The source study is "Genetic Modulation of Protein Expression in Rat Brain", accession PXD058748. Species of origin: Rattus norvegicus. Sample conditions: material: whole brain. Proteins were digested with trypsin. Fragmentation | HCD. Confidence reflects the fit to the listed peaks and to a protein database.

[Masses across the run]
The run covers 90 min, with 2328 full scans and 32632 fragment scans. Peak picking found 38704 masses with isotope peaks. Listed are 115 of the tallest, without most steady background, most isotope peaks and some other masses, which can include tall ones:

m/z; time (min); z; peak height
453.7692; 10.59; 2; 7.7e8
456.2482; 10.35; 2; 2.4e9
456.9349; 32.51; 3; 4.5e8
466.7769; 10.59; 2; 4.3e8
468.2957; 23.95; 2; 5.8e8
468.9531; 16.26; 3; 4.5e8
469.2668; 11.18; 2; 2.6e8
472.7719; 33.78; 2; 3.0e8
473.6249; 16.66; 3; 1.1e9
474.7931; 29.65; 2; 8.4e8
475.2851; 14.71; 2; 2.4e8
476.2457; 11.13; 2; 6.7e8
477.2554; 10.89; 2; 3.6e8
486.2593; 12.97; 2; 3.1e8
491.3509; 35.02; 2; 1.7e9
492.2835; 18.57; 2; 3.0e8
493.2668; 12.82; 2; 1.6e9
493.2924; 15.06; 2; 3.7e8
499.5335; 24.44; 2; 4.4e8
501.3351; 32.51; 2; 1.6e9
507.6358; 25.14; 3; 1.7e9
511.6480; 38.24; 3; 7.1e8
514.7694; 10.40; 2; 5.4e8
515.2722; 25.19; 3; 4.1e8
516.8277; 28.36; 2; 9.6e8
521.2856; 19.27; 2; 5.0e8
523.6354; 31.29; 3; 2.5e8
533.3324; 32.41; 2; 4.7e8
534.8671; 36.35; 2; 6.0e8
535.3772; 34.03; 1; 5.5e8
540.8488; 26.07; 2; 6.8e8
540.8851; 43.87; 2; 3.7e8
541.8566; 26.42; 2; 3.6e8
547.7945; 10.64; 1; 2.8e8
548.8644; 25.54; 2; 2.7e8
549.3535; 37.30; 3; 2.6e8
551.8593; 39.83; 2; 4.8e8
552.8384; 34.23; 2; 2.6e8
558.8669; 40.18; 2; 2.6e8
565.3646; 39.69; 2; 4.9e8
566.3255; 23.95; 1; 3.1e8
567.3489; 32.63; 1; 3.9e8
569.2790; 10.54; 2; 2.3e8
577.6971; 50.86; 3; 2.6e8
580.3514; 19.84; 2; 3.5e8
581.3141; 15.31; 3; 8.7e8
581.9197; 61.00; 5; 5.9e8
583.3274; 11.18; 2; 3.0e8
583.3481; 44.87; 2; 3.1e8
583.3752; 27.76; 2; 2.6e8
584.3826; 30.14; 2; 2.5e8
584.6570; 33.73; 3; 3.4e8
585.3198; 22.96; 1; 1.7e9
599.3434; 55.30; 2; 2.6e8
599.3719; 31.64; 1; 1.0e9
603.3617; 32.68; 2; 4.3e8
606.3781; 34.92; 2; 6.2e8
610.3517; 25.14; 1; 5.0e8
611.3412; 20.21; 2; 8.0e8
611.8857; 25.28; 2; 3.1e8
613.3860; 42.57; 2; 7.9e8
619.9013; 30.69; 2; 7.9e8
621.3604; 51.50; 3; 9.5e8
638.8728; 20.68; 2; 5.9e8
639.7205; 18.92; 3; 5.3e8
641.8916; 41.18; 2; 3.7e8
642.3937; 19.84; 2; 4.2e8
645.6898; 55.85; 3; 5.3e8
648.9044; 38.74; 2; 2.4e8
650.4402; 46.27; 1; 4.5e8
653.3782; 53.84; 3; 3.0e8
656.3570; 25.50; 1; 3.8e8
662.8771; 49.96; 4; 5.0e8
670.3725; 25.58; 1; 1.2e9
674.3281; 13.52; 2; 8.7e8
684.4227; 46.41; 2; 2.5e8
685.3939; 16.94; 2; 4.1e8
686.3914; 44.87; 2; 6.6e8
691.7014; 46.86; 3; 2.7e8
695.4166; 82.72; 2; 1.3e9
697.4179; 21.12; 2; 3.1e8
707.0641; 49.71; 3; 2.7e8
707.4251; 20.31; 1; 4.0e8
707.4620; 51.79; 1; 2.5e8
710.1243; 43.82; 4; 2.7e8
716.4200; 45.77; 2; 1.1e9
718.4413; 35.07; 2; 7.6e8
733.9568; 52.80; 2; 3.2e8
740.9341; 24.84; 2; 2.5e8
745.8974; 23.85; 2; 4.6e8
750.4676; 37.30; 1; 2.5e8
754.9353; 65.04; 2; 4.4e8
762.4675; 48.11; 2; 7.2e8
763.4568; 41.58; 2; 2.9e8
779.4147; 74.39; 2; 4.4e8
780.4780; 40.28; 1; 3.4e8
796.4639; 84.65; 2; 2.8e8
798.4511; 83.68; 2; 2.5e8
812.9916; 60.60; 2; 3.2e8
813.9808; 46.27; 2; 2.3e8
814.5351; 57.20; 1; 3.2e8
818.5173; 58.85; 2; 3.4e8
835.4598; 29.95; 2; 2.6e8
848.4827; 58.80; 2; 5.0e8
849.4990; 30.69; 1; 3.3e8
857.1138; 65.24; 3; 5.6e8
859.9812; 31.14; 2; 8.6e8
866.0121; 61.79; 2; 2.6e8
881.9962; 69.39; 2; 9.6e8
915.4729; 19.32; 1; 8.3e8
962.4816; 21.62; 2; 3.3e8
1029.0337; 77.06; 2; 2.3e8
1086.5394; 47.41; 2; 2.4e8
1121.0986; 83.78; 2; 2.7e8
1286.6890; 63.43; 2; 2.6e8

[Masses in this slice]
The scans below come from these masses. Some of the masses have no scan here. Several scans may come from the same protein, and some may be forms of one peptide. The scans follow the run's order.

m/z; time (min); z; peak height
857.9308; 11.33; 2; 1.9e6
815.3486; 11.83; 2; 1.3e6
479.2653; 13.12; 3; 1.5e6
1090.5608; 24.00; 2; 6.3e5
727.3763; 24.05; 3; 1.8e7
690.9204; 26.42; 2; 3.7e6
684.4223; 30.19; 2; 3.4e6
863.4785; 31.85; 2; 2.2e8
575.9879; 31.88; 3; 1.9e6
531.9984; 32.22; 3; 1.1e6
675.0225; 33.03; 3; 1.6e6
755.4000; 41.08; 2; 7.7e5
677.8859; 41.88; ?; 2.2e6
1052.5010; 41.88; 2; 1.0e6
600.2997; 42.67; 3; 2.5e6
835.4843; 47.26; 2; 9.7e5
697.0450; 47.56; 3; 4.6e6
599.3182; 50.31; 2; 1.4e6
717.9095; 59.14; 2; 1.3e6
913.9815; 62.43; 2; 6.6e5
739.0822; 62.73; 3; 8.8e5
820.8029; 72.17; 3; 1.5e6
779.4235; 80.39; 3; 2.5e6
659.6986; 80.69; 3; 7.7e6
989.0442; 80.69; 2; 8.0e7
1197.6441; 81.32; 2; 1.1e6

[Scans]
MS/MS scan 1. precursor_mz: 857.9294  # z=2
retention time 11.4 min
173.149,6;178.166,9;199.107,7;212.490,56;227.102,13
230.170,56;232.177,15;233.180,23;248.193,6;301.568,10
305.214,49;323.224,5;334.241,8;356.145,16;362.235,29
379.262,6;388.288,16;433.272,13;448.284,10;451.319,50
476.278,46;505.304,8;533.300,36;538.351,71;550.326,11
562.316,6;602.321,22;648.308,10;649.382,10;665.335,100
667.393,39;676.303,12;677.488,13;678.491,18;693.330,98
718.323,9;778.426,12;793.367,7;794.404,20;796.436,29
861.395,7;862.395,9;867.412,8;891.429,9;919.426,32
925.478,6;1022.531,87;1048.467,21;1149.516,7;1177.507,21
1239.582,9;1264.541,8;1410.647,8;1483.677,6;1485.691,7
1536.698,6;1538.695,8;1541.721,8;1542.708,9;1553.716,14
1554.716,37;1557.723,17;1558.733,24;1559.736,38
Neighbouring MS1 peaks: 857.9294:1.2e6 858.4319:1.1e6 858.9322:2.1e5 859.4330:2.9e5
Top candidate: [TMTpro]-GNGC[Carbamidomethyl]PEEESK[TMTpro]
Confidence: near certain
Runners-up: nothing close
Protein: Glutamate receptor ionotropic, kainate 2 (Grik2, P42260)
Fragment annotation: y(1) 451.319, y(2) 538.351, y(3) 667.393, y(4) 796.436, y(5) 925.478, y(6) 1022.531, y(8) 1239.582, b(1) 362.235, b(2) 476.278, b(3) 533.300, b(4) 693.330, b(6) 919.426, b(7) 1048.467, b(8) 1177.507, b(9) 1264.541, y(3)-H2O 649.382, y(4)-H2O 778.426, b(4)-NH3 676.303, a(1) 334.241, a(2) 448.284, a(3) 505.304, a(4) 665.335, a(6) 891.429, a(8) 1149.516, internal PE-CO 199.107, internal PE 227.102, internal PEE 356.145, cleaved tag 305.214

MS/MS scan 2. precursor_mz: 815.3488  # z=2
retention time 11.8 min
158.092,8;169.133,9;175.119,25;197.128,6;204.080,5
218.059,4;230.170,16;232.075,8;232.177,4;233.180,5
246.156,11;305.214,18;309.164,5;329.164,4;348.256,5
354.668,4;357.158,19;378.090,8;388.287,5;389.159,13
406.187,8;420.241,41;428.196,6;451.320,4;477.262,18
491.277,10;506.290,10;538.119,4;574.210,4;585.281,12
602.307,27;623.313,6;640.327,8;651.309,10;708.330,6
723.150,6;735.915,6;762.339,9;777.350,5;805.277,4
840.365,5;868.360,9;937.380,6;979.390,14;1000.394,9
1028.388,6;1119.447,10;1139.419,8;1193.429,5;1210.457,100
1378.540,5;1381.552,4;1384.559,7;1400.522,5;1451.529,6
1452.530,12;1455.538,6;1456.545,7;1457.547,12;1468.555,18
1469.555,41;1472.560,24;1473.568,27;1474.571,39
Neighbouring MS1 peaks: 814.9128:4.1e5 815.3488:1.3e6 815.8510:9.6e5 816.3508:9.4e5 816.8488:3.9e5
Top candidate: [TMTpro]-DAC[Carbamidomethyl]GC[Carbamidomethyl]C[Carbamidomethyl]PVC[Carbamidomethyl]AR
Confidence: near certain
Runners-up: nothing close
Protein: Insulin-like growth factor binding protein 7 (Igfbp7, F1M9B2)
Fragment annotation: y(1) 175.119, y(2) 246.156, y(3) 406.187, y(5) 602.307, y(6) 762.339, y(8) 979.390, y(9) 1139.419, y(10) 1210.457, b(1) 420.241, b(2) 491.277, b(3) 651.309, b(4) 708.330, b(5) 868.360, b(6) 1028.388, y(1)-NH3 158.092, y(3)-NH3 389.159, y(5)-NH3 585.281, y(10)-NH3 1193.429, a(3) 623.313, a(5) 840.365, a(6) 1000.394, internal PV-CO 169.133, internal PV 197.128, internal AC[Carbamidomethyl]-CO 204.080, internal C[Carbamidomethyl]G 218.059, internal AC[Carbamidomethyl] 232.075, internal C[Carbamidomethyl]PV 357.158, internal C[Carbamidomethyl]GC[Carbamidomethyl] 378.090, internal PVC[Carbamidomethyl]A 428.196, internal C[Carbamidomethyl]GC[Carbamidomethyl]C[Carbamidomethyl] 538.119, cleaved tag 305.214

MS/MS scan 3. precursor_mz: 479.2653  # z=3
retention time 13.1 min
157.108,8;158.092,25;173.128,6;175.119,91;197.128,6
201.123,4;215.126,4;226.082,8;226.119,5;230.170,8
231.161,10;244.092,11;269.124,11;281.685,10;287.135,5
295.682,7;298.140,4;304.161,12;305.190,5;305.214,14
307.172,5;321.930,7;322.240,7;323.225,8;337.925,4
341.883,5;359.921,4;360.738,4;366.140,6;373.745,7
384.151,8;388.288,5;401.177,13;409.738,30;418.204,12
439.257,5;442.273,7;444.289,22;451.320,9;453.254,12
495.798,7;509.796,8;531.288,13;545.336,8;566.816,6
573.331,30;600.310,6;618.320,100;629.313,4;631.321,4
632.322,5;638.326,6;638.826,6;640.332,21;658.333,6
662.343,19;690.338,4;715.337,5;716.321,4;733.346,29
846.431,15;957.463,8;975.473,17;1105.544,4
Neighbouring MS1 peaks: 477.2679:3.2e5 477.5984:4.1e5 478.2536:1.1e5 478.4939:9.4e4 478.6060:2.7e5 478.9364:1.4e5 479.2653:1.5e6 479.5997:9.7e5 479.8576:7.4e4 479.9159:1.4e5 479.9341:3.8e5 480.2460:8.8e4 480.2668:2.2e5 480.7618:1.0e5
Top candidate: [TMTpro]-REIDSLNER
Confidence: near certain
Runners-up: nothing close
Protein: WD repeat-containing protein 37 (Wdr37, A0ABK0LE87)
Fragment annotation: y(1) 175.119, y(2) 304.161, y(3) 418.204, y(4) 531.288, y(5) 618.320, y(6) 733.346, y(7) 846.431, y(8) 975.473, b(1) 2+ 231.161, b(2) 2+ 295.682, b(4) 2+ 409.738, b(5) 2+ 453.254, b(6) 2+ 509.796, b(7) 2+ 566.816, y(1)-H2O 157.108, y(1)-NH3 158.092, y(2)-NH3 287.135, y(3)-NH3 401.177, y(5)-H2O 600.310, y(6)-H2O 715.337, y(6)-NH3 716.321, y(8)-H2O 957.463, b(2)-NH3 573.331, internal SL-CO 173.128, internal SL 201.123, internal NE-H2O 226.082, internal NE 244.092, cleaved tag 305.214

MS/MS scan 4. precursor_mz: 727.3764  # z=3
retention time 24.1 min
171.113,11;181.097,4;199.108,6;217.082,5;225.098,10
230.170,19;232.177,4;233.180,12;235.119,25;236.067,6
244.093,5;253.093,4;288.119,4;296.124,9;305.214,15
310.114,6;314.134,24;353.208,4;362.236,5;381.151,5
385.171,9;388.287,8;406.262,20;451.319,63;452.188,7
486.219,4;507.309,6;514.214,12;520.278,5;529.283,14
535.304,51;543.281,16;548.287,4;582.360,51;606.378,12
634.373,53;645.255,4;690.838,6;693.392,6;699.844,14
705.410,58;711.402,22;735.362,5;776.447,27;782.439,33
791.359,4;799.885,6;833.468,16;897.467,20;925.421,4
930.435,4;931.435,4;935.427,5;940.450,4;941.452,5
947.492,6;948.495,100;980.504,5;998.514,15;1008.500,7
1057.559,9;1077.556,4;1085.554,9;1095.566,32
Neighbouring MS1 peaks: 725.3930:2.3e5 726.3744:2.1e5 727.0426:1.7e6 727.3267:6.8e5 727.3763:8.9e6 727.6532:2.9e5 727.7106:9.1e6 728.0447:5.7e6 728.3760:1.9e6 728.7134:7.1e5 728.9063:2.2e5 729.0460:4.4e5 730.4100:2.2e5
Top candidate: [TMTpro]-TEVAAGDHPTDAEMK[TMTpro]
Confidence: near certain
Runners-up: nothing close
Protein: Peptidyl-prolyl cis-trans isomerase FKBP4 (Fkbp4, Q9QVC8)
Fragment annotation: y(1) 451.319, y(2) 582.360, y(3) 711.402, y(4) 782.439, y(5) 897.467, y(6) 998.514, y(7) 1095.566, y(7) 2+ 548.287, b(1) 406.262, b(2) 535.304, b(3) 634.373, b(4) 705.410, b(5) 776.447, b(6) 833.468, b(7) 948.495, b(8) 1085.554, b(8) 2+ 543.281, b(11) 2+ 699.844, b(12) 2+ 735.362, b(13) 2+ 799.885, y(3)-H2O 693.392, y(6)-H2O 980.504, y(7)-H2O 1077.556, b(11)-H2O 2+ 690.838, a(2) 507.309, a(3) 606.378, a(8) 1057.559, internal VA 171.113, internal PT-H2O 181.097, internal PT 199.108, internal TD 217.082, internal DH-CO 225.098, internal HP 235.119, internal AGD 244.093, internal DH 253.093, internal TDA 288.119, internal PTD-H2O 296.124, internal GDH 310.114, internal PTD 314.134, internal AGDH 381.151, internal PTDA 385.171, internal PTDAE 514.214, internal PTDAEM 645.255, cleaved tag 305.214

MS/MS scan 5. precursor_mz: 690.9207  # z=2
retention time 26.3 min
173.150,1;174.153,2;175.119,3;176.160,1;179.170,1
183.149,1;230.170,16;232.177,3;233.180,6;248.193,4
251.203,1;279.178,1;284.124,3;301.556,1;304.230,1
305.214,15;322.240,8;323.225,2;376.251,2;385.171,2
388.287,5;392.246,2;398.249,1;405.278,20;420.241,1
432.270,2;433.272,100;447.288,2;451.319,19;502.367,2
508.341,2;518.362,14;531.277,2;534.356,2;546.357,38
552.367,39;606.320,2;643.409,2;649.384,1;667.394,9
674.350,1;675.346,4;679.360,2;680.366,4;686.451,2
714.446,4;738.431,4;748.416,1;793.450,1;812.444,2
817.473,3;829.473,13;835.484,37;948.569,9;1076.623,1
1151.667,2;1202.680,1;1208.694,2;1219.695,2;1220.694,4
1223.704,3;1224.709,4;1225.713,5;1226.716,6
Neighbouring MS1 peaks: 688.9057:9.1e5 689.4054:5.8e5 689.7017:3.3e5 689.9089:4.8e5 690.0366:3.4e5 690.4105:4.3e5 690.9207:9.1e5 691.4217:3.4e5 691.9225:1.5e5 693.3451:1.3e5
Top candidate: [TMTpro]-QLPADTK[TMTpro]
Confidence: near certain
Runners-up: nothing close
Protein: Glutamate receptor ionotropic, kainate 2 (Grik2, P42260)
Fragment annotation: y(1) 451.319, y(2) 552.367, y(3) 667.394, y(4) 738.431, y(5) 835.484, y(6) 948.569, b(1) 433.272, b(2) 546.357, b(3) 643.409, b(4) 714.446, b(5) 829.473, y(2)-H2O 534.356, y(3)-H2O 649.384, y(5)-H2O 817.473, b(5)-NH3 812.444, a(1) 405.278, a(2) 518.362, a(4) 686.451, internal PAD 284.124, internal PADT 385.171, cleaved tag 305.214

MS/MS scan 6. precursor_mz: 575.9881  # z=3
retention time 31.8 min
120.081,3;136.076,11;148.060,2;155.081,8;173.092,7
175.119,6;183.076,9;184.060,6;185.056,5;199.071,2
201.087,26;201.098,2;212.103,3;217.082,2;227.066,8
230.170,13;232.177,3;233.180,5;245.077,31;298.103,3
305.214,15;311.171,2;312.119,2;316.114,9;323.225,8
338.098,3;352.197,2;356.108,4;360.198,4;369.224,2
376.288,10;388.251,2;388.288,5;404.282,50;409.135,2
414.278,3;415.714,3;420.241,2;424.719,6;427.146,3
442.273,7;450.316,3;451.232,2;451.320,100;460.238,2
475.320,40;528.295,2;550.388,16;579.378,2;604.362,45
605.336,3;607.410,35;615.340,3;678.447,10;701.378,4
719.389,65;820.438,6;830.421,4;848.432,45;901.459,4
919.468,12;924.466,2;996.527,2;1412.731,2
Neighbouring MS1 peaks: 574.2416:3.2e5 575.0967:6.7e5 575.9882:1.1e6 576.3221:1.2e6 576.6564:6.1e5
Top candidate: [TMTpro]-VAEDEAEAGVK[TMTpro]
Confidence: near certain
Runners-up: nothing close
Protein: Amino acid transporter heavy chain SLC3A2 (Slc3a2, Q794F9)
Fragment annotation: y(1) 451.320, y(2) 550.388, y(3) 607.410, y(4) 678.447, b(1) 404.282, b(2) 475.320, b(3) 604.362, b(4) 719.389, b(5) 848.432, b(6) 919.468, b(4)-H2O 701.378, b(5)-H2O 830.421, b(6)-H2O 901.459, a(1) 376.288, a(5) 820.438, internal AE-CO 173.092, internal AE-H2O 183.076, internal AE 201.087, internal ED-CO 217.082, internal ED-H2O 227.066, internal ED 245.077, internal AED-H2O 298.103, internal AED 316.114, cleaved tag 305.214

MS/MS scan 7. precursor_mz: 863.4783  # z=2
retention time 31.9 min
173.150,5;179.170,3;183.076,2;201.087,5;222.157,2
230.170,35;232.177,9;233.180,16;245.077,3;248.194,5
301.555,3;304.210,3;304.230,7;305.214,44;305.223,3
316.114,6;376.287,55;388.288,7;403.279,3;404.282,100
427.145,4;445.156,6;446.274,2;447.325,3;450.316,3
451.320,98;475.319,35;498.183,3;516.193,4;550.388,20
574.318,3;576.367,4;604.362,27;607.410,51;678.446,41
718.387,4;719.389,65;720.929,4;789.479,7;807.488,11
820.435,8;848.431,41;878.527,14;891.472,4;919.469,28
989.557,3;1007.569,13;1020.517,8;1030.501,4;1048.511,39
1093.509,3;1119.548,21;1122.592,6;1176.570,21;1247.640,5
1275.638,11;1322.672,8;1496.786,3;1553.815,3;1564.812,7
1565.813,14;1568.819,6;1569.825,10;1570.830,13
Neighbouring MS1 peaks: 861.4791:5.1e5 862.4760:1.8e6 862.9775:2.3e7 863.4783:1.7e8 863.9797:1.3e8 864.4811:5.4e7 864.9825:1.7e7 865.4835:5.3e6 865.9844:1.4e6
Same neutral mass as scan 6, in a different charge state and at about the same time. Recurring here: scan 6's b(3), b(4), b(5), b(6), y(1), y(2), y(3) and y(4).
Top candidate: [TMTpro]-VAEDEAEAGVK[TMTpro]
Confidence: near certain
Runners-up: nothing close
Protein: Amino acid transporter heavy chain SLC3A2 (Slc3a2, Q794F9)
Fragment annotation: y(1) 451.320, y(2) 550.388, y(3) 607.410, y(4) 678.446, y(5) 807.488, y(6) 878.527, y(7) 1007.569, y(8) 1122.592, y(10) 1322.672, b(1) 404.282, b(2) 475.319, b(3) 604.362, b(4) 719.389, b(5) 848.431, b(6) 919.469, b(7) 1048.511, b(8) 1119.548, b(9) 1176.570, b(10) 1275.638, y(5)-H2O 789.479, y(7)-H2O 989.557, b(7)-H2O 1030.501, a(1) 376.287, a(2) 447.325, a(3) 576.367, a(5) 820.435, a(6) 891.472, a(7) 1020.517, a(10) 1247.640, internal AE-H2O 183.076, internal AE 201.087, internal ED 245.077, internal AED 316.114, internal AEDE 445.156, cleaved tag 305.214

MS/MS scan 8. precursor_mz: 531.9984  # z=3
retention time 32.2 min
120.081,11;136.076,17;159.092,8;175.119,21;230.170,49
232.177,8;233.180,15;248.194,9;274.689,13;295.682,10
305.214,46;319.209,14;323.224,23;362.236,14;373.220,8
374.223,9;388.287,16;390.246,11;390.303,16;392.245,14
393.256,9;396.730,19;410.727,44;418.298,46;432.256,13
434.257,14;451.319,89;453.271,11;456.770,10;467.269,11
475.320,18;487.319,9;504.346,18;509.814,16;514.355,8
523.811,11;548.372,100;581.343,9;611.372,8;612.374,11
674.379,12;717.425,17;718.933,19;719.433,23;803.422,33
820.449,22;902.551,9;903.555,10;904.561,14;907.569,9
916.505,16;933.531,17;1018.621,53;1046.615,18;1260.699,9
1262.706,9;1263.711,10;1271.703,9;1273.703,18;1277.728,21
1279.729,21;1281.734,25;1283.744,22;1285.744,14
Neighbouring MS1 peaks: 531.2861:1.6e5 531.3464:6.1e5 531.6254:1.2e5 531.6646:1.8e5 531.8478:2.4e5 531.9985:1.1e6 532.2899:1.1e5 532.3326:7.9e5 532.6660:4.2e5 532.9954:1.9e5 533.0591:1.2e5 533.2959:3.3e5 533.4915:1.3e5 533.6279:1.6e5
Top candidate: [TMTpro]-ERTELLPK[TMTpro]
Confidence: near certain
Runners-up: nothing close
Protein: 3'-5' RNA helicase YTHDC2 (Ythdc2, A0A8I5ZKH1)
Fragment annotation: y(1) 451.319, y(2) 548.372, y(2) 2+ 274.689, b(1) 434.257, b(2) 2+ 295.682, b(4) 820.449, b(4) 2+ 410.727, b(5) 933.531, b(5) 2+ 467.269, b(6) 1046.615, b(6) 2+ 523.811, b(3)-NH3 674.379, b(4)-NH3 803.422, b(5)-NH3 916.505, a(6) 1018.621, internal ELLP 453.271, cleaved tag 305.214

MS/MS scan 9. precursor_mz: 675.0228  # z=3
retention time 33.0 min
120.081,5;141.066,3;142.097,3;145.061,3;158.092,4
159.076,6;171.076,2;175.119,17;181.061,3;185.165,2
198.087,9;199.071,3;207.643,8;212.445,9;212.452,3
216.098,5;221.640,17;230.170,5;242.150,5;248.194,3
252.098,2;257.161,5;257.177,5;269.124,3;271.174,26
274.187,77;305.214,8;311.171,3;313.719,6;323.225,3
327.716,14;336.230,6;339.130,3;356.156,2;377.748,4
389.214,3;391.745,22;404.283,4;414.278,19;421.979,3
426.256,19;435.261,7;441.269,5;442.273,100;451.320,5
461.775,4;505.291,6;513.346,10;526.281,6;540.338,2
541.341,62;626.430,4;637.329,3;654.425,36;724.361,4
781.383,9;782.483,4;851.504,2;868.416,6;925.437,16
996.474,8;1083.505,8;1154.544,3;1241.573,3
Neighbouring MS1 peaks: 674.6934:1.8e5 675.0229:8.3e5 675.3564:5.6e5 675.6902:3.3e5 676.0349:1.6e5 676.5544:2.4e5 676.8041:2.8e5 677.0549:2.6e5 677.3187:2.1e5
Top candidate: [TMTpro]-HVLQSASAGSGSFTDVR
Confidence: near certain
Runners-up: nothing close
Protein: Fibronectin (Fn1, P04937)
Fragment annotation: y(1) 175.119, y(2) 274.187, y(3) 389.214, y(5) 637.329, y(6) 724.361, y(7) 781.383, y(8) 868.416, y(9) 925.437, y(10) 996.474, y(11) 1083.505, y(12) 1154.544, y(13) 1241.573, b(1) 442.273, b(1) 2+ 221.640, b(2) 541.341, b(2) 2+ 271.174, b(3) 654.425, b(3) 2+ 327.716, b(4) 782.483, b(4) 2+ 391.745, b(5) 2+ 435.261, y(1)-NH3 158.092, y(2)-NH3 257.161, b(5)-H2O 851.504, b(5)-H2O 2+ 426.256, b(6)-H2O 2+ 461.775, b(7)-H2O 2+ 505.291, a(1) 414.278, a(2) 513.346, a(3) 626.430, internal SA-H2O 141.066, internal GS 145.061, internal SA 159.076, internal QS-H2O 198.087, internal QS 216.098, internal LQ 242.150, imm. F 120.081, cleaved tag 305.214

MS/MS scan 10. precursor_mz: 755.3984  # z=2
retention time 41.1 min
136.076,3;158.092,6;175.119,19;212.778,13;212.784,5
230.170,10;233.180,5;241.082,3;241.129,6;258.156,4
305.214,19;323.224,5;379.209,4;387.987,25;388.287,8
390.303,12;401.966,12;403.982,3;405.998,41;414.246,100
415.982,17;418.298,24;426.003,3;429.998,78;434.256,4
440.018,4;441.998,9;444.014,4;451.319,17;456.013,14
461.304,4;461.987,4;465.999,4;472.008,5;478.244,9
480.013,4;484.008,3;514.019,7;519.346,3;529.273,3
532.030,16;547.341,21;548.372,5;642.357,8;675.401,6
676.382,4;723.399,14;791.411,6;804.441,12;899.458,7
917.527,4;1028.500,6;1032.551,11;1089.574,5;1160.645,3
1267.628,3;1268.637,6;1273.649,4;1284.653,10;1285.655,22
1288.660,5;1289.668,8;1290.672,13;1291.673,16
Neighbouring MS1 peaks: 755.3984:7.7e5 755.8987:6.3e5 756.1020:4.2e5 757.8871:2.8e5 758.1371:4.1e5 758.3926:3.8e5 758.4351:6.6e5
Top candidate: [TMTpro]-LEQEIDGVM[Oxidation]R
Confidence: near certain
Runners-up: nothing close
Protein: Voltage-dependent calcium channel subunit alpha-2/delta-2 (Cacna2d2, Q8CFG6)
Fragment annotation: y(1) 175.119, y(4) 478.244, b(1) 418.298, b(2) 547.341, b(3) 675.401, b(4) 804.441, b(5) 917.527, b(6) 1032.551, b(7) 1089.574, y(1)-NH3 158.092, y(2)-CH4SO 258.156, y(4)-CH4SO 414.246, y(5)-CH4SO 529.273, y(6)-CH4SO 642.357, y(8)-CH4SO 899.458, y(9)-CH4SO 1028.500, a(1) 390.303, a(2) 519.346, precursor-CH4SO 2+ 723.399, cleaved tag 305.214

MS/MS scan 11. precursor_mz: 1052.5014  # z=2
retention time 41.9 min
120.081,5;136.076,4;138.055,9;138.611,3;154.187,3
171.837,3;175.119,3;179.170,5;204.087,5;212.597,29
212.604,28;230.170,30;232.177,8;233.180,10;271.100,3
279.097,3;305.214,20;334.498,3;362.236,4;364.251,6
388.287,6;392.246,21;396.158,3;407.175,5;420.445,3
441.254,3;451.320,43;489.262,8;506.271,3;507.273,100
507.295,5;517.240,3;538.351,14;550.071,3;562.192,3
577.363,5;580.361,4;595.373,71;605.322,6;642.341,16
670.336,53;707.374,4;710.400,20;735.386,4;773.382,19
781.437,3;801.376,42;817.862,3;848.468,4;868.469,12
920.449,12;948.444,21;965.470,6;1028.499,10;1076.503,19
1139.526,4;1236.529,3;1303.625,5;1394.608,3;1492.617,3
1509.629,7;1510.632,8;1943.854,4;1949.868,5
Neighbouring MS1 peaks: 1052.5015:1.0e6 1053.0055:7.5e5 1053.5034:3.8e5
Top candidate: [TMTpro]-SDYMFQC[Carbamidomethyl]SADGSK[TMTpro]
Confidence: near certain
Runners-up: nothing close
Protein: Glutathione synthetase (Gss, P46413)
Fragment annotation: y(1) 451.320, y(2) 538.351, y(3) 595.373, y(4) 710.400, y(5) 781.437, y(6) 868.469, y(7) 1028.499, y(9) 1303.625, b(1) 392.246, b(2) 507.273, b(3) 670.336, b(4) 801.376, b(5) 948.444, b(6) 1076.503, b(7) 1236.529, b(9) 1394.608, b(10) 1509.629, y(3)-H2O 577.363, y(8)-NH3 1139.526, b(2)-H2O 489.262, b(10)-NH3 1492.617, a(1) 364.251, a(3) 642.341, a(4) 773.382, a(5) 920.449, internal DY 279.097, internal MFQ 407.175, imm. F 120.081, imm. Y 136.076, cleaved tag 305.214, b(10) isotope 1510.632

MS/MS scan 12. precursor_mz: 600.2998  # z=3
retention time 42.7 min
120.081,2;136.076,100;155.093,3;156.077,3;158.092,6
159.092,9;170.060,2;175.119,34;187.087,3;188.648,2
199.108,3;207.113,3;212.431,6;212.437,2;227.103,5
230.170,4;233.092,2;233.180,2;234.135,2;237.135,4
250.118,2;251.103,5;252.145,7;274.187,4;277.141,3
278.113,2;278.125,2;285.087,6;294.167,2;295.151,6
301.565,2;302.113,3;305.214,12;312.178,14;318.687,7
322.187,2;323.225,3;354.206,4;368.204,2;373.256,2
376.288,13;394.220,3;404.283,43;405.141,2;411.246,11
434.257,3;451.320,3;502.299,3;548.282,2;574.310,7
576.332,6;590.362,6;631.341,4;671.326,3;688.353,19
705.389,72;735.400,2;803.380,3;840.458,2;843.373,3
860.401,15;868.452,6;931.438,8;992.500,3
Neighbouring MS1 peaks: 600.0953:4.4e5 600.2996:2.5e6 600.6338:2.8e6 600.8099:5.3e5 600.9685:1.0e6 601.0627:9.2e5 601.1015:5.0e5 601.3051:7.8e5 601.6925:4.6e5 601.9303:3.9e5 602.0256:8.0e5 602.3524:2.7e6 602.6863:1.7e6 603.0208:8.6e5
Top candidate: [TMTpro]-VWDYAGDNYVHR
Confidence: near certain
Runners-up: nothing close
Protein: BRCA1-associated protein (Brap, A6J1D1)
Fragment annotation: y(1) 175.119, y(2) 312.178, y(3) 411.246, y(4) 574.310, y(5) 688.353, y(6) 803.380, y(7) 860.401, y(8) 931.438, b(1) 404.283, b(2) 590.362, b(3) 705.389, b(4) 868.452, y(1)-NH3 158.092, y(2)-H2O 294.167, y(2)-NH3 295.151, y(3)-NH3 394.220, y(5)-NH3 671.326, y(7)-NH3 843.373, a(1) 376.288, a(4) 840.458, internal VH 237.135, internal NY-CO 250.118, internal NY 278.113, internal WD 302.113, imm. Y 136.076, imm. W 159.092, cleaved tag 305.214

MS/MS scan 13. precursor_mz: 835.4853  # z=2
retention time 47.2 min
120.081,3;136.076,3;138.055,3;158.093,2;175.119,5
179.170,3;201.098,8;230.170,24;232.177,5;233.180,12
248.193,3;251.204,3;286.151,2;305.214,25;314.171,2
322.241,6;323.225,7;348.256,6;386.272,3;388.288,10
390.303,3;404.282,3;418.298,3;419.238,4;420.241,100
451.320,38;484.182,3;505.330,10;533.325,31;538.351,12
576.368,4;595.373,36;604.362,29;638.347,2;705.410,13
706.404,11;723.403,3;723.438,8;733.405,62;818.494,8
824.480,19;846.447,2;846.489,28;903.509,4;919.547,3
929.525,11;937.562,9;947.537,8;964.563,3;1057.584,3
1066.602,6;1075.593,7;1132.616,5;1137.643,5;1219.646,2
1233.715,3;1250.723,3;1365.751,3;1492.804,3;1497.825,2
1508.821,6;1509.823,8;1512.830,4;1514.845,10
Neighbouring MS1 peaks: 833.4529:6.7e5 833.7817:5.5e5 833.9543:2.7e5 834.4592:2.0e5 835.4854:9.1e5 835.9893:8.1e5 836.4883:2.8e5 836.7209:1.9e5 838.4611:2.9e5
Top candidate: [TMTpro]-DIAELTQGSK[TMTpro]
Confidence: near certain
Runners-up: nothing close
Protein: Histone-lysine N-methyltransferase (Kmt2a, F1M0L3)
Fragment annotation: y(1) 451.320, y(2) 538.351, y(3) 595.373, y(4) 723.438, y(5) 824.480, y(6) 937.562, y(7) 1066.602, y(8) 1137.643, y(9) 1250.723, b(1) 420.241, b(2) 533.325, b(3) 604.362, b(4) 733.405, b(5) 846.489, b(6) 947.537, b(7) 1075.593, b(8) 1132.616, b(9) 1219.646, y(4)-NH3 706.404, y(6)-H2O 919.547, b(6)-H2O 929.525, b(7)-H2O 1057.584, a(2) 505.330, a(3) 576.368, a(4) 705.410, a(5) 818.494, internal IAE 314.171, cleaved tag 305.214

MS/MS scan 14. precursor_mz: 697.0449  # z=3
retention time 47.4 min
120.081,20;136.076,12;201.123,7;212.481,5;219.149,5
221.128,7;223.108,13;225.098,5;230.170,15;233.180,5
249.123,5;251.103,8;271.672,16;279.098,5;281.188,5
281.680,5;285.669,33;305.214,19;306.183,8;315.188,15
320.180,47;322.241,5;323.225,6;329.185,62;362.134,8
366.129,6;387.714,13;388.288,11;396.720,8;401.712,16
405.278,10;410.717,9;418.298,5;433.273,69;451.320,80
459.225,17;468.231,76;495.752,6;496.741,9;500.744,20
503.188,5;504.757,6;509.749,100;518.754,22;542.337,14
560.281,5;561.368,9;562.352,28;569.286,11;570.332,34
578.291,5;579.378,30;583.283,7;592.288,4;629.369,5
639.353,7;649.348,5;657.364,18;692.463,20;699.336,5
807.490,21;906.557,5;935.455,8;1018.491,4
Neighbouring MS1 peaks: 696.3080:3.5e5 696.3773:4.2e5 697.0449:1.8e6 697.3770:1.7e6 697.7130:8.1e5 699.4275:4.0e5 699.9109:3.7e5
Top candidate: [TMTpro]-QHSYDTFVDLQK[TMTpro]
Confidence: near certain
Runners-up: nothing close
Protein: Glutamate receptor ionotropic, NMDA 2B (Grin2b, Q00960)
Fragment annotation: y(1) 451.320, y(2) 579.378, y(3) 692.463, y(4) 807.490, y(5) 906.557, b(1) 433.273, b(2) 570.332, b(2) 2+ 285.669, b(3) 657.364, b(3) 2+ 329.185, b(4) 2+ 410.717, b(5) 935.455, b(5) 2+ 468.231, b(6) 2+ 518.754, b(7) 2+ 592.288, b(9) 2+ 699.336, y(2)-H2O 561.368, y(2)-NH3 562.352, y(2)-NH3 2+ 281.680, b(3)-H2O 639.353, b(3)-H2O 2+ 320.180, b(4)-H2O 2+ 401.712, b(5)-H2O 2+ 459.225, b(6)-H2O 1018.491, b(6)-H2O 2+ 509.749, b(7)-H2O 2+ 583.283, a(1) 405.278, a(2) 542.337, a(3) 629.369, internal TF-CO 221.128, internal SY-CO 223.108, internal HS 225.098, internal TF 249.123, internal SY 251.103, internal YD 279.098, internal SYD 366.129, internal HSYD 503.188, imm. F 120.081, imm. Y 136.076, cleaved tag 305.214

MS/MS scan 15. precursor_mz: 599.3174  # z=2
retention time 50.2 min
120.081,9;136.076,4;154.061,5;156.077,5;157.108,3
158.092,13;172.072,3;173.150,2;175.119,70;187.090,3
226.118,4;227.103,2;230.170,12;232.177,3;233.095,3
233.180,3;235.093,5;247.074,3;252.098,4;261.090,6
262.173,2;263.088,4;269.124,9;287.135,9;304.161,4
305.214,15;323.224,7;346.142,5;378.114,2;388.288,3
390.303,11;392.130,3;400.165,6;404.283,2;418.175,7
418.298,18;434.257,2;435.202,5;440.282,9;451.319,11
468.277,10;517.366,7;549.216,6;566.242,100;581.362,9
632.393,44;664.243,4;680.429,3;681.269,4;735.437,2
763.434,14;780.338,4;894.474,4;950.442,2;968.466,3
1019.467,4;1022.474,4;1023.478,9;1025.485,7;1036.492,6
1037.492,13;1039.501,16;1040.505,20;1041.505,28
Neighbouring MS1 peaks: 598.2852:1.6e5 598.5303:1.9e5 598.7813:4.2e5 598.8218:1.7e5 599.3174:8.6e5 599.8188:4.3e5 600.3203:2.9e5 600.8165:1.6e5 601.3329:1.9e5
Top candidate: [TMTpro]-LVDMMER
Confidence: near certain
Runners-up: nothing close
Protein: RNA helicase (Ddx3x, W8BZ34)
Fragment annotation: y(1) 175.119, y(2) 304.161, y(3) 435.202, y(4) 566.242, y(5) 681.269, y(6) 780.338, b(1) 418.298, b(2) 517.366, b(3) 632.393, b(4) 763.434, b(5) 894.474, y(1)-H2O 157.108, y(1)-NH3 158.092, y(2)-NH3 287.135, y(3)-NH3 418.175, y(4)-NH3 549.216, y(5)-NH3 664.243, a(1) 390.303, a(4) 735.437, internal ME-CO 233.095, internal MM-CO 235.093, internal DM 247.074, internal ME 261.090, internal MM 263.088, internal VDM 346.142, internal DMM 378.114, internal MME 392.130, cleaved tag 305.214

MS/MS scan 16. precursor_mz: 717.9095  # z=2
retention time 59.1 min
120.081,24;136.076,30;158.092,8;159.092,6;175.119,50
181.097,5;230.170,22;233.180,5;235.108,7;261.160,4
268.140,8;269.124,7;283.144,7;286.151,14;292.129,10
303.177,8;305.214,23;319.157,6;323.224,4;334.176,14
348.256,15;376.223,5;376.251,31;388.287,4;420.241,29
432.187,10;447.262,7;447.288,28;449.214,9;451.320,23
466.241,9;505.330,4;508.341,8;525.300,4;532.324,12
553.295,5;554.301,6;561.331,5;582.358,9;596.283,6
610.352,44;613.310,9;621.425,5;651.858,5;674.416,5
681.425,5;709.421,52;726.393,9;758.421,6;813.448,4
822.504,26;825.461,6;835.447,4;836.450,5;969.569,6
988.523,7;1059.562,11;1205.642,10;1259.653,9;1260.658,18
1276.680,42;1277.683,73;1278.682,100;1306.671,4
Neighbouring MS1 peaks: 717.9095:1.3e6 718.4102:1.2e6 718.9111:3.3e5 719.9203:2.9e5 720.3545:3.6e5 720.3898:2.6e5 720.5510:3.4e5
Top candidate: [TMTpro]-AAYVLFYQR
Confidence: near certain
Runners-up: nothing close
Protein: Ubiquitin carboxyl-terminal hydrolase 11 (Usp11, Q5D006) (or a close relative)
Fragment annotation: y(1) 175.119, y(2) 303.177, y(3) 466.241, y(4) 613.310, y(5) 726.393, y(6) 825.461, y(7) 988.523, y(8) 1059.562, b(1) 376.251, b(2) 447.288, b(3) 610.352, b(4) 709.421, b(5) 822.504, b(6) 969.569, y(1)-NH3 158.092, y(2)-NH3 286.151, y(3)-NH3 449.214, y(4)-NH3 596.283, a(1) 348.256, a(3) 582.358, a(4) 681.425, internal AY 235.108, internal LF 261.160, internal YQ 292.129, internal AYV 334.176, internal YVL 376.223, internal AYVL 447.262, imm. F 120.081, imm. Y 136.076, cleaved tag 305.214

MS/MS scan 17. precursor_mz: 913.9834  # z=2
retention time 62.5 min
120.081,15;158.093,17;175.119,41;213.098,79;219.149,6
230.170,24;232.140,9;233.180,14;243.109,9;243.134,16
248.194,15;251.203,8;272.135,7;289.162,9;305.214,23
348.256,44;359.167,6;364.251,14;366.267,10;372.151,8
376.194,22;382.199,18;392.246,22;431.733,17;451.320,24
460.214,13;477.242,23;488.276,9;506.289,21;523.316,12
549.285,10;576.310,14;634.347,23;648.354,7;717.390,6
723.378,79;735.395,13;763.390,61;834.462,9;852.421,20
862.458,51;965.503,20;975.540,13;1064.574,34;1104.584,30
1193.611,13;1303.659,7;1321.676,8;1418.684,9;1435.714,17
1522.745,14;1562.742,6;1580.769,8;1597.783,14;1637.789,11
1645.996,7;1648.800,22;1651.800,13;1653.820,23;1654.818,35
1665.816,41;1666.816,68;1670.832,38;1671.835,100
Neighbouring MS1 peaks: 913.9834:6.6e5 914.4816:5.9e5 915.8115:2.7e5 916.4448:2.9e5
Top candidate: [TMTpro]-SNQEVLEFVTSGGR
Confidence: near certain
Runners-up: nothing close
Protein: Tyrosine-protein kinase receptor (Alk, F1LRZ0)
Fragment annotation: y(1) 175.119, y(2) 232.140, y(3) 289.162, y(4) 376.194, y(5) 477.242, y(6) 576.310, y(7) 723.378, y(8) 852.421, y(9) 965.503, y(10) 1064.574, y(11) 1193.611, y(12) 1321.676, y(13) 1435.714, b(1) 392.246, b(2) 506.289, b(3) 634.347, b(4) 763.390, b(5) 862.458, b(6) 975.540, b(7) 1104.584, y(1)-NH3 158.093, y(3)-NH3 272.135, y(4)-NH3 359.167, y(5)-NH3 460.214, y(12)-H2O 1303.659, y(13)-NH3 1418.684, b(2)-H2O 488.276, a(1) 364.251, a(4) 735.395, a(5) 834.462, internal NQ 243.109, internal LE 243.134, internal NQE 372.151, imm. F 120.081, cleaved tag 305.214

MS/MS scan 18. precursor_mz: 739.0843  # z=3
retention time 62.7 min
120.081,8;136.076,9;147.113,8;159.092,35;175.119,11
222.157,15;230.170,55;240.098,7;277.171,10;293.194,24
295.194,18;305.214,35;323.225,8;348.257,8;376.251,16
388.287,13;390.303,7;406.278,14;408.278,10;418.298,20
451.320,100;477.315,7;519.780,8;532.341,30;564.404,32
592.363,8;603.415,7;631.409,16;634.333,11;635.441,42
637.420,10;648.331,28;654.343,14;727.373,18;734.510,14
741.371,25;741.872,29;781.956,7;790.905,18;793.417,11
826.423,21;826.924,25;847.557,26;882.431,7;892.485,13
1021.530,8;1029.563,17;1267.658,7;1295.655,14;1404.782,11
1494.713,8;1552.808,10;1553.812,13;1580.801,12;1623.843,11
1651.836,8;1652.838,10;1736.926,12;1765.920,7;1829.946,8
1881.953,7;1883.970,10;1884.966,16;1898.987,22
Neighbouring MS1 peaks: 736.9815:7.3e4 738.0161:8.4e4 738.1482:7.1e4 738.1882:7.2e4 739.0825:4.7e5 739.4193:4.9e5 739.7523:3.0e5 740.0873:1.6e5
Top candidate: [TMTpro]-AYDRVEQEWVAIK[TMTpro]
Confidence: near certain
Runners-up: nothing close
Protein: Dual specificity tyrosine-phosphorylation-regulated kinase 1A (Dyrk1a, Q63470)
Fragment annotation: y(1) 451.320, y(2) 564.404, y(3) 635.441, y(4) 734.510, b(1) 376.251, b(3) 654.343, b(6) 2+ 519.780, b(8) 1295.655, b(8) 2+ 648.331, b(9) 2+ 741.371, b(10) 1580.801, b(10) 2+ 790.905, b(11) 1651.836, b(11) 2+ 826.423, b(4)-NH3 793.417, b(5)-NH3 892.485, b(6)-NH3 1021.530, a(1) 348.257, a(8) 1267.658, a(10) 1552.808, a(11) 1623.843, imm. Y 136.076, imm. W 159.092, cleaved tag 305.214, b(9) 2+ isotope 741.872, b(11) 2+ isotope 826.924, a(10) isotope 1553.812, b(11) isotope 1652.838

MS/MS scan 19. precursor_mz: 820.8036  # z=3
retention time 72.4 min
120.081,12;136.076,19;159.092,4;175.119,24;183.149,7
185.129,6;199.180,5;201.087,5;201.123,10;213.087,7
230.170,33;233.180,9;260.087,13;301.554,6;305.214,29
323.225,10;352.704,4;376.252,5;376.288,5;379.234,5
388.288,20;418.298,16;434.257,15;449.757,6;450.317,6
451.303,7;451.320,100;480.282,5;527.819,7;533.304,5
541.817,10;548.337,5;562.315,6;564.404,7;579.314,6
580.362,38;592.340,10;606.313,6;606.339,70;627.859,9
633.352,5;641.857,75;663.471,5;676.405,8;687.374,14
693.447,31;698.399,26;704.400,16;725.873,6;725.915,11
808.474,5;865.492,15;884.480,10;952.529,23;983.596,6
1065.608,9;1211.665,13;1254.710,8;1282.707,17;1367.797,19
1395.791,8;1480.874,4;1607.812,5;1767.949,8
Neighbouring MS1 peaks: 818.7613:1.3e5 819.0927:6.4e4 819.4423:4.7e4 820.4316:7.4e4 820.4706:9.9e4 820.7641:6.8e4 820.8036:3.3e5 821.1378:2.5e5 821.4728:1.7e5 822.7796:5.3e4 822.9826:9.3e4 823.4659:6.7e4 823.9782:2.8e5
Top candidate: [TMTpro]-ERNPPLAEALLSGDLEK[TMTpro]
Confidence: near certain
Runners-up: nothing close
Protein: DNA damage inducible 1 homolog 2 (Ddi2, A0A8I5Y0Y2)
Fragment annotation: y(1) 451.320, y(2) 580.362, y(3) 693.447, y(4) 808.474, y(5) 865.492, y(6) 952.529, y(7) 1065.608, y(7) 2+ 533.304, b(1) 434.257, b(3) 704.400, b(3) 2+ 352.704, b(5) 2+ 449.757, b(7) 2+ 541.817, b(8) 1211.665, b(8) 2+ 606.339, b(9) 1282.707, b(9) 2+ 641.857, b(10) 1395.791, b(10) 2+ 698.399, b(14) 1767.949, b(14) 2+ 884.480, b(3)-NH3 687.374, a(3) 676.405, a(9) 1254.710, a(10) 1367.797, internal LA 185.129, internal AE 201.087, internal LS 201.123, internal SGD 260.087, internal PPLA 379.234, internal PPLAEA 579.314, cleaved tag 305.214

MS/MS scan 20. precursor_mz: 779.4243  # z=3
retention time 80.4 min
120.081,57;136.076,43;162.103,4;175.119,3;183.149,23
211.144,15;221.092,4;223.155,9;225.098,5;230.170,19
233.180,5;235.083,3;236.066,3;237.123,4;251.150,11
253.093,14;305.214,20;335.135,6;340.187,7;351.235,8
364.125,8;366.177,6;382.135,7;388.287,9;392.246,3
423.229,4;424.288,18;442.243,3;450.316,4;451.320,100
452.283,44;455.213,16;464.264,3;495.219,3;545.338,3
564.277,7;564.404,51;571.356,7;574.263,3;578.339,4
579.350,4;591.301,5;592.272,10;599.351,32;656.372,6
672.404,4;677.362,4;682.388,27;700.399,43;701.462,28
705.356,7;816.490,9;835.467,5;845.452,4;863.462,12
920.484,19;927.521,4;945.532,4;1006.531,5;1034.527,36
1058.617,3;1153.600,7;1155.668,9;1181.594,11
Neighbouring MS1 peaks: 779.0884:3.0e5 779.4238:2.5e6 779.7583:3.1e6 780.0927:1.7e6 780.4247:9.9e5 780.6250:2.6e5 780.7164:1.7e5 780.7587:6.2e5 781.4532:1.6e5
Top candidate: [TMTpro]-FFTYGNFPLEDHLK[TMTpro]
Confidence: near certain
Runners-up: nothing close
Protein: Presequence protease, mitochondrial (Pitrm1, A0A0G2K6D5)
Fragment annotation: y(1) 451.320, y(2) 564.404, y(3) 701.462, y(3) 2+ 351.235, y(4) 816.490, y(5) 945.532, y(6) 1058.617, y(7) 1155.668, y(7) 2+ 578.339, b(1) 452.283, b(2) 599.351, b(3) 700.399, b(4) 863.462, b(5) 920.484, b(6) 1034.527, b(7) 1181.594, y(5)-H2O 927.521, y(5)-H2O 2+ 464.264, b(3)-H2O 682.388, b(4)-H2O 845.452, a(1) 424.288, a(2) 571.356, a(3) 672.404, a(4) 835.467, a(6) 1006.531, a(7) 1153.600, internal PL-CO 183.149, internal PL 211.144, internal YG 221.092, internal HL-CO 223.155, internal DH-CO 225.098, internal HL 251.150, internal DH 253.093, internal YGN 335.135, internal PLE 340.187, internal EDH-H2O 364.125, internal DHL 366.177, internal EDH 382.135, internal PLED 455.213, internal LEDH 495.219, internal PLEDH 592.272, internal PLEDHL 705.356, imm. F 120.081, imm. Y 136.076, cleaved tag 305.214

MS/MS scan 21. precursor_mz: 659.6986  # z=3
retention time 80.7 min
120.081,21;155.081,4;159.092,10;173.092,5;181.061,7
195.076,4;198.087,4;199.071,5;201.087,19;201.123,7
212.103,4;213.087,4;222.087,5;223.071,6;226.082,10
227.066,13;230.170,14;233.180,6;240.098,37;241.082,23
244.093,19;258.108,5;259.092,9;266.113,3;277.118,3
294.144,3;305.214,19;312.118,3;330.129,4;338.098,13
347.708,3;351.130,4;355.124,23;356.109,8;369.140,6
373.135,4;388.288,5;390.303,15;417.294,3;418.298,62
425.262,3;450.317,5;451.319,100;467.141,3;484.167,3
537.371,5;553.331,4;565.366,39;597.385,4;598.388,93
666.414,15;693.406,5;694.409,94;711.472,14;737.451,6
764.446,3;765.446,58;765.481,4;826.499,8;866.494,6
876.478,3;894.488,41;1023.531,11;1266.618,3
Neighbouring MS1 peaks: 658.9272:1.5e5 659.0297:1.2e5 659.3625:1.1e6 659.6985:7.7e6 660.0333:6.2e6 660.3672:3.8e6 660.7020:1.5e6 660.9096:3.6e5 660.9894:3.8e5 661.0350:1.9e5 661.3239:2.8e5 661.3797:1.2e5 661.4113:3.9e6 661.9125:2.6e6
Top candidate: [TMTpro]-LFEAEEQDLFK[TMTpro]
Confidence: near certain
Runners-up: nothing close
Protein: EH domain-containing protein 3 (Ehd3, Q8R491) (or a close relative)
Fragment annotation: y(1) 451.319, y(2) 598.388, y(3) 711.472, y(4) 826.499, b(1) 418.298, b(2) 565.366, b(3) 694.409, b(4) 765.446, b(5) 894.488, b(6) 1023.531, b(8) 1266.618, b(5)-H2O 876.478, a(1) 390.303, a(2) 537.371, a(3) 666.414, a(4) 737.451, a(5) 866.494, internal EA-CO 173.092, internal EA 201.087, internal EQ-H2O 240.098, internal EE-H2O 241.082, internal QD 244.093, internal EQ 258.108, internal EE 259.092, internal FE 277.118, internal EAE-H2O 312.118, internal EAE 330.129, internal EQD-H2O 355.124, internal EQD 373.135, imm. F 120.081, cleaved tag 305.214

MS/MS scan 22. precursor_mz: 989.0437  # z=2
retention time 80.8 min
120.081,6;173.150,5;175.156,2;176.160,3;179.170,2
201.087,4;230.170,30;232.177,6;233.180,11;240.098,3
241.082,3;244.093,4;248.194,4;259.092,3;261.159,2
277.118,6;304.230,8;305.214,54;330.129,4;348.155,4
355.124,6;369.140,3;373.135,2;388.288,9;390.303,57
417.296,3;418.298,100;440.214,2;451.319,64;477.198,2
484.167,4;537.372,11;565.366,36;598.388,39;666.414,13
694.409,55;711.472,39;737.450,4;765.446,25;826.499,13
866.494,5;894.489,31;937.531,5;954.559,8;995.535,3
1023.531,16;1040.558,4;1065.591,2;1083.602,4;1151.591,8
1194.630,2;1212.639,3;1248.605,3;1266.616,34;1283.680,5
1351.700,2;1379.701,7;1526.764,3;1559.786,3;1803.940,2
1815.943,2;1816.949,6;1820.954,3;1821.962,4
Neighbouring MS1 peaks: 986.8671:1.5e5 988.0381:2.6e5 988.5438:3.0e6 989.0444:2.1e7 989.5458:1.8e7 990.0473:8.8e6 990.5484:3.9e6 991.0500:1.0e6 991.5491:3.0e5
The same neutral mass as scan 21, in a different charge state and at about the same time. The peaks in common include scan 21's b(4), b(5), b(6), b(8), y(1), y(2), y(3) and y(4).
Top candidate: [TMTpro]-LFEAEEQDLFK[TMTpro]
Confidence: near certain
Runners-up: nothing close
Protein: EH domain-containing protein 3 (Ehd3, Q8R491) (or a close relative)
Fragment annotation: y(1) 451.319, y(2) 598.388, y(3) 711.472, y(4) 826.499, y(5) 954.559, y(6) 1083.602, y(7) 1212.639, y(8) 1283.680, y(10) 1559.786, b(1) 418.298, b(2) 565.366, b(3) 694.409, b(4) 765.446, b(5) 894.489, b(6) 1023.531, b(7) 1151.591, b(8) 1266.616, b(9) 1379.701, b(10) 1526.764, y(5)-NH3 937.531, y(6)-H2O 1065.591, y(7)-H2O 1194.630, b(8)-H2O 1248.605, a(1) 390.303, a(2) 537.372, a(3) 666.414, a(4) 737.450, a(5) 866.494, a(6) 995.535, a(9) 1351.700, internal EA 201.087, internal EE-H2O 241.082, internal QD 244.093, internal EE 259.092, internal LF 261.159, internal FE 277.118, internal EAE 330.129, internal FEA 348.155, internal EQD-H2O 355.124, internal EQD 373.135, internal FEAE 477.198, imm. F 120.081, cleaved tag 305.214

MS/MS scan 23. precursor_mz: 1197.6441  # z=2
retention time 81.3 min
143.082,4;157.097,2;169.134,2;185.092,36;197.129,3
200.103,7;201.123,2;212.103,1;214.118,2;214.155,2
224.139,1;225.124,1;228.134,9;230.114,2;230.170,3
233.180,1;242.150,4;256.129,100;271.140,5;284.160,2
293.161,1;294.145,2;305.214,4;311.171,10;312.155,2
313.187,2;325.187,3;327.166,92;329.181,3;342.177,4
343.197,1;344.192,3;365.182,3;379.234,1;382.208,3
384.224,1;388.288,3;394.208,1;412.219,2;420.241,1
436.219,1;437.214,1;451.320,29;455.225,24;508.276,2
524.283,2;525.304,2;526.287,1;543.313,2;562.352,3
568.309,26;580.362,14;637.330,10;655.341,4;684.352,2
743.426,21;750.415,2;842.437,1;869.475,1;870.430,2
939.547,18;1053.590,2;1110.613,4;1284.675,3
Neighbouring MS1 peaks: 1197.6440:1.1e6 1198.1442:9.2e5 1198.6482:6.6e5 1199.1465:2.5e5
Top candidate: [Acetyl]-AAAAQLSLTQLSSGNPVYEK[TMTpro]
Confidence: near certain
Runners-up: nothing close
Protein: Epidermal growth factor receptor pathway substrate 15 (Eps15, A0A8I5YC99)
Fragment annotation: y(1) 451.320, y(2) 580.362, y(3) 743.426, y(5) 939.547, y(6) 1053.590, b(2) 185.092, b(3) 256.129, b(4) 327.166, b(5) 455.225, b(6) 568.309, b(7) 655.341, b(9) 869.475, b(11) 1110.613, b(13) 1284.675, y(2)-H2O 562.352, b(5)-H2O 437.214, b(7)-H2O 637.330, b(8)-H2O 750.415, a(2) 157.097, a(3) 228.134, internal AA 143.082, internal PV-CO 169.134, internal PV 197.129, internal AQ 200.103, internal LS 201.123, internal NP 212.103, internal AAA 214.118, internal QL-CO 214.155, internal TQ 230.114, internal QL 242.150, internal AAQ 271.140, internal NPV 311.171, internal AQL 313.187, internal LTQ-H2O 325.187, internal QLS 329.181, internal AAAQ 342.177, internal LTQ 343.197, internal AAQL 384.224, cleaved tag 305.214

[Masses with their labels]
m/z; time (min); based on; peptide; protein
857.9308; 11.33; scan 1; [TMTpro]-GNGC[Carbamidomethyl]PEEESK[TMTpro]; Grik2
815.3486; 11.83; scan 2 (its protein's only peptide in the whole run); [TMTpro]-DAC[Carbamidomethyl]GC[Carbamidomethyl]C[Carbamidomethyl]PVC[Carbamidomethyl]AR; Igfbp7 (rests on one peptide)
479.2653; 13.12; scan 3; [TMTpro]-REIDSLNER; Wdr37
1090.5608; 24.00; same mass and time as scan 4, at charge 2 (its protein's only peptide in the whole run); [TMTpro]-TEVAAGDHPTDAEMK[TMTpro]; Fkbp4 (rests on one peptide)
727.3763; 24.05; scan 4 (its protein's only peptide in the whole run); [TMTpro]-TEVAAGDHPTDAEMK[TMTpro]; Fkbp4 (rests on one peptide)
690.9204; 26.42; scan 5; [TMTpro]-QLPADTK[TMTpro]; Grik2
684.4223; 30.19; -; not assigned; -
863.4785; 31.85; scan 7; [TMTpro]-VAEDEAEAGVK[TMTpro]; Slc3a2
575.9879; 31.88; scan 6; [TMTpro]-VAEDEAEAGVK[TMTpro]; Slc3a2
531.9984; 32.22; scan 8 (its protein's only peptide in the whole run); [TMTpro]-ERTELLPK[TMTpro]; Ythdc2 (rests on one peptide)
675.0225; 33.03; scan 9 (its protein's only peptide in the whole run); [TMTpro]-HVLQSASAGSGSFTDVR; Fn1 (rests on one peptide)
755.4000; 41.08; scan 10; [TMTpro]-LEQEIDGVM[Oxidation]R; Cacna2d2
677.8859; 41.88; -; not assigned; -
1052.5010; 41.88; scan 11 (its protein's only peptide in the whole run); [TMTpro]-SDYMFQC[Carbamidomethyl]SADGSK[TMTpro]; Gss (rests on one peptide)
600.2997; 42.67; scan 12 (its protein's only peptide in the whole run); [TMTpro]-VWDYAGDNYVHR; Brap (rests on one peptide)
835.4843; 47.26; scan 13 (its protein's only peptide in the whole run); [TMTpro]-DIAELTQGSK[TMTpro]; Kmt2a (rests on one peptide)
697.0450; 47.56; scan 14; [TMTpro]-QHSYDTFVDLQK[TMTpro]; Grin2b
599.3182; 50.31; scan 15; [TMTpro]-LVDMMER; Ddx3x
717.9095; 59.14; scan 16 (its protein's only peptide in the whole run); [TMTpro]-AAYVLFYQR; Usp11 (or a close relative) (rests on one peptide)
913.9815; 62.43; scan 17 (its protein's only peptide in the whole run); [TMTpro]-SNQEVLEFVTSGGR; Alk (rests on one peptide)
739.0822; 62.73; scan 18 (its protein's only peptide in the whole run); [TMTpro]-AYDRVEQEWVAIK[TMTpro]; Dyrk1a (rests on one peptide)
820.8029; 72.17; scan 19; [TMTpro]-ERNPPLAEALLSGDLEK[TMTpro]; Ddi2
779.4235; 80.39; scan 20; [TMTpro]-FFTYGNFPLEDHLK[TMTpro]; Pitrm1
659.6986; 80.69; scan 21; [TMTpro]-LFEAEEQDLFK[TMTpro]; Ehd3 (or a close relative)
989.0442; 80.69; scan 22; [TMTpro]-LFEAEEQDLFK[TMTpro]; Ehd3 (or a close relative)
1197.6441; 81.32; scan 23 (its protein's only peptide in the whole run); [Acetyl]-AAAAQLSLTQLSSGNPVYEK[TMTpro]; Eps15 (rests on one peptide)

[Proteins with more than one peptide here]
- Scans 1 and 5: 2 peptides of Glutamate receptor ionotropic, kainate 2 (Grik2, P42260). These scans cover residues 203-209 and 801-810 of its 908 residues.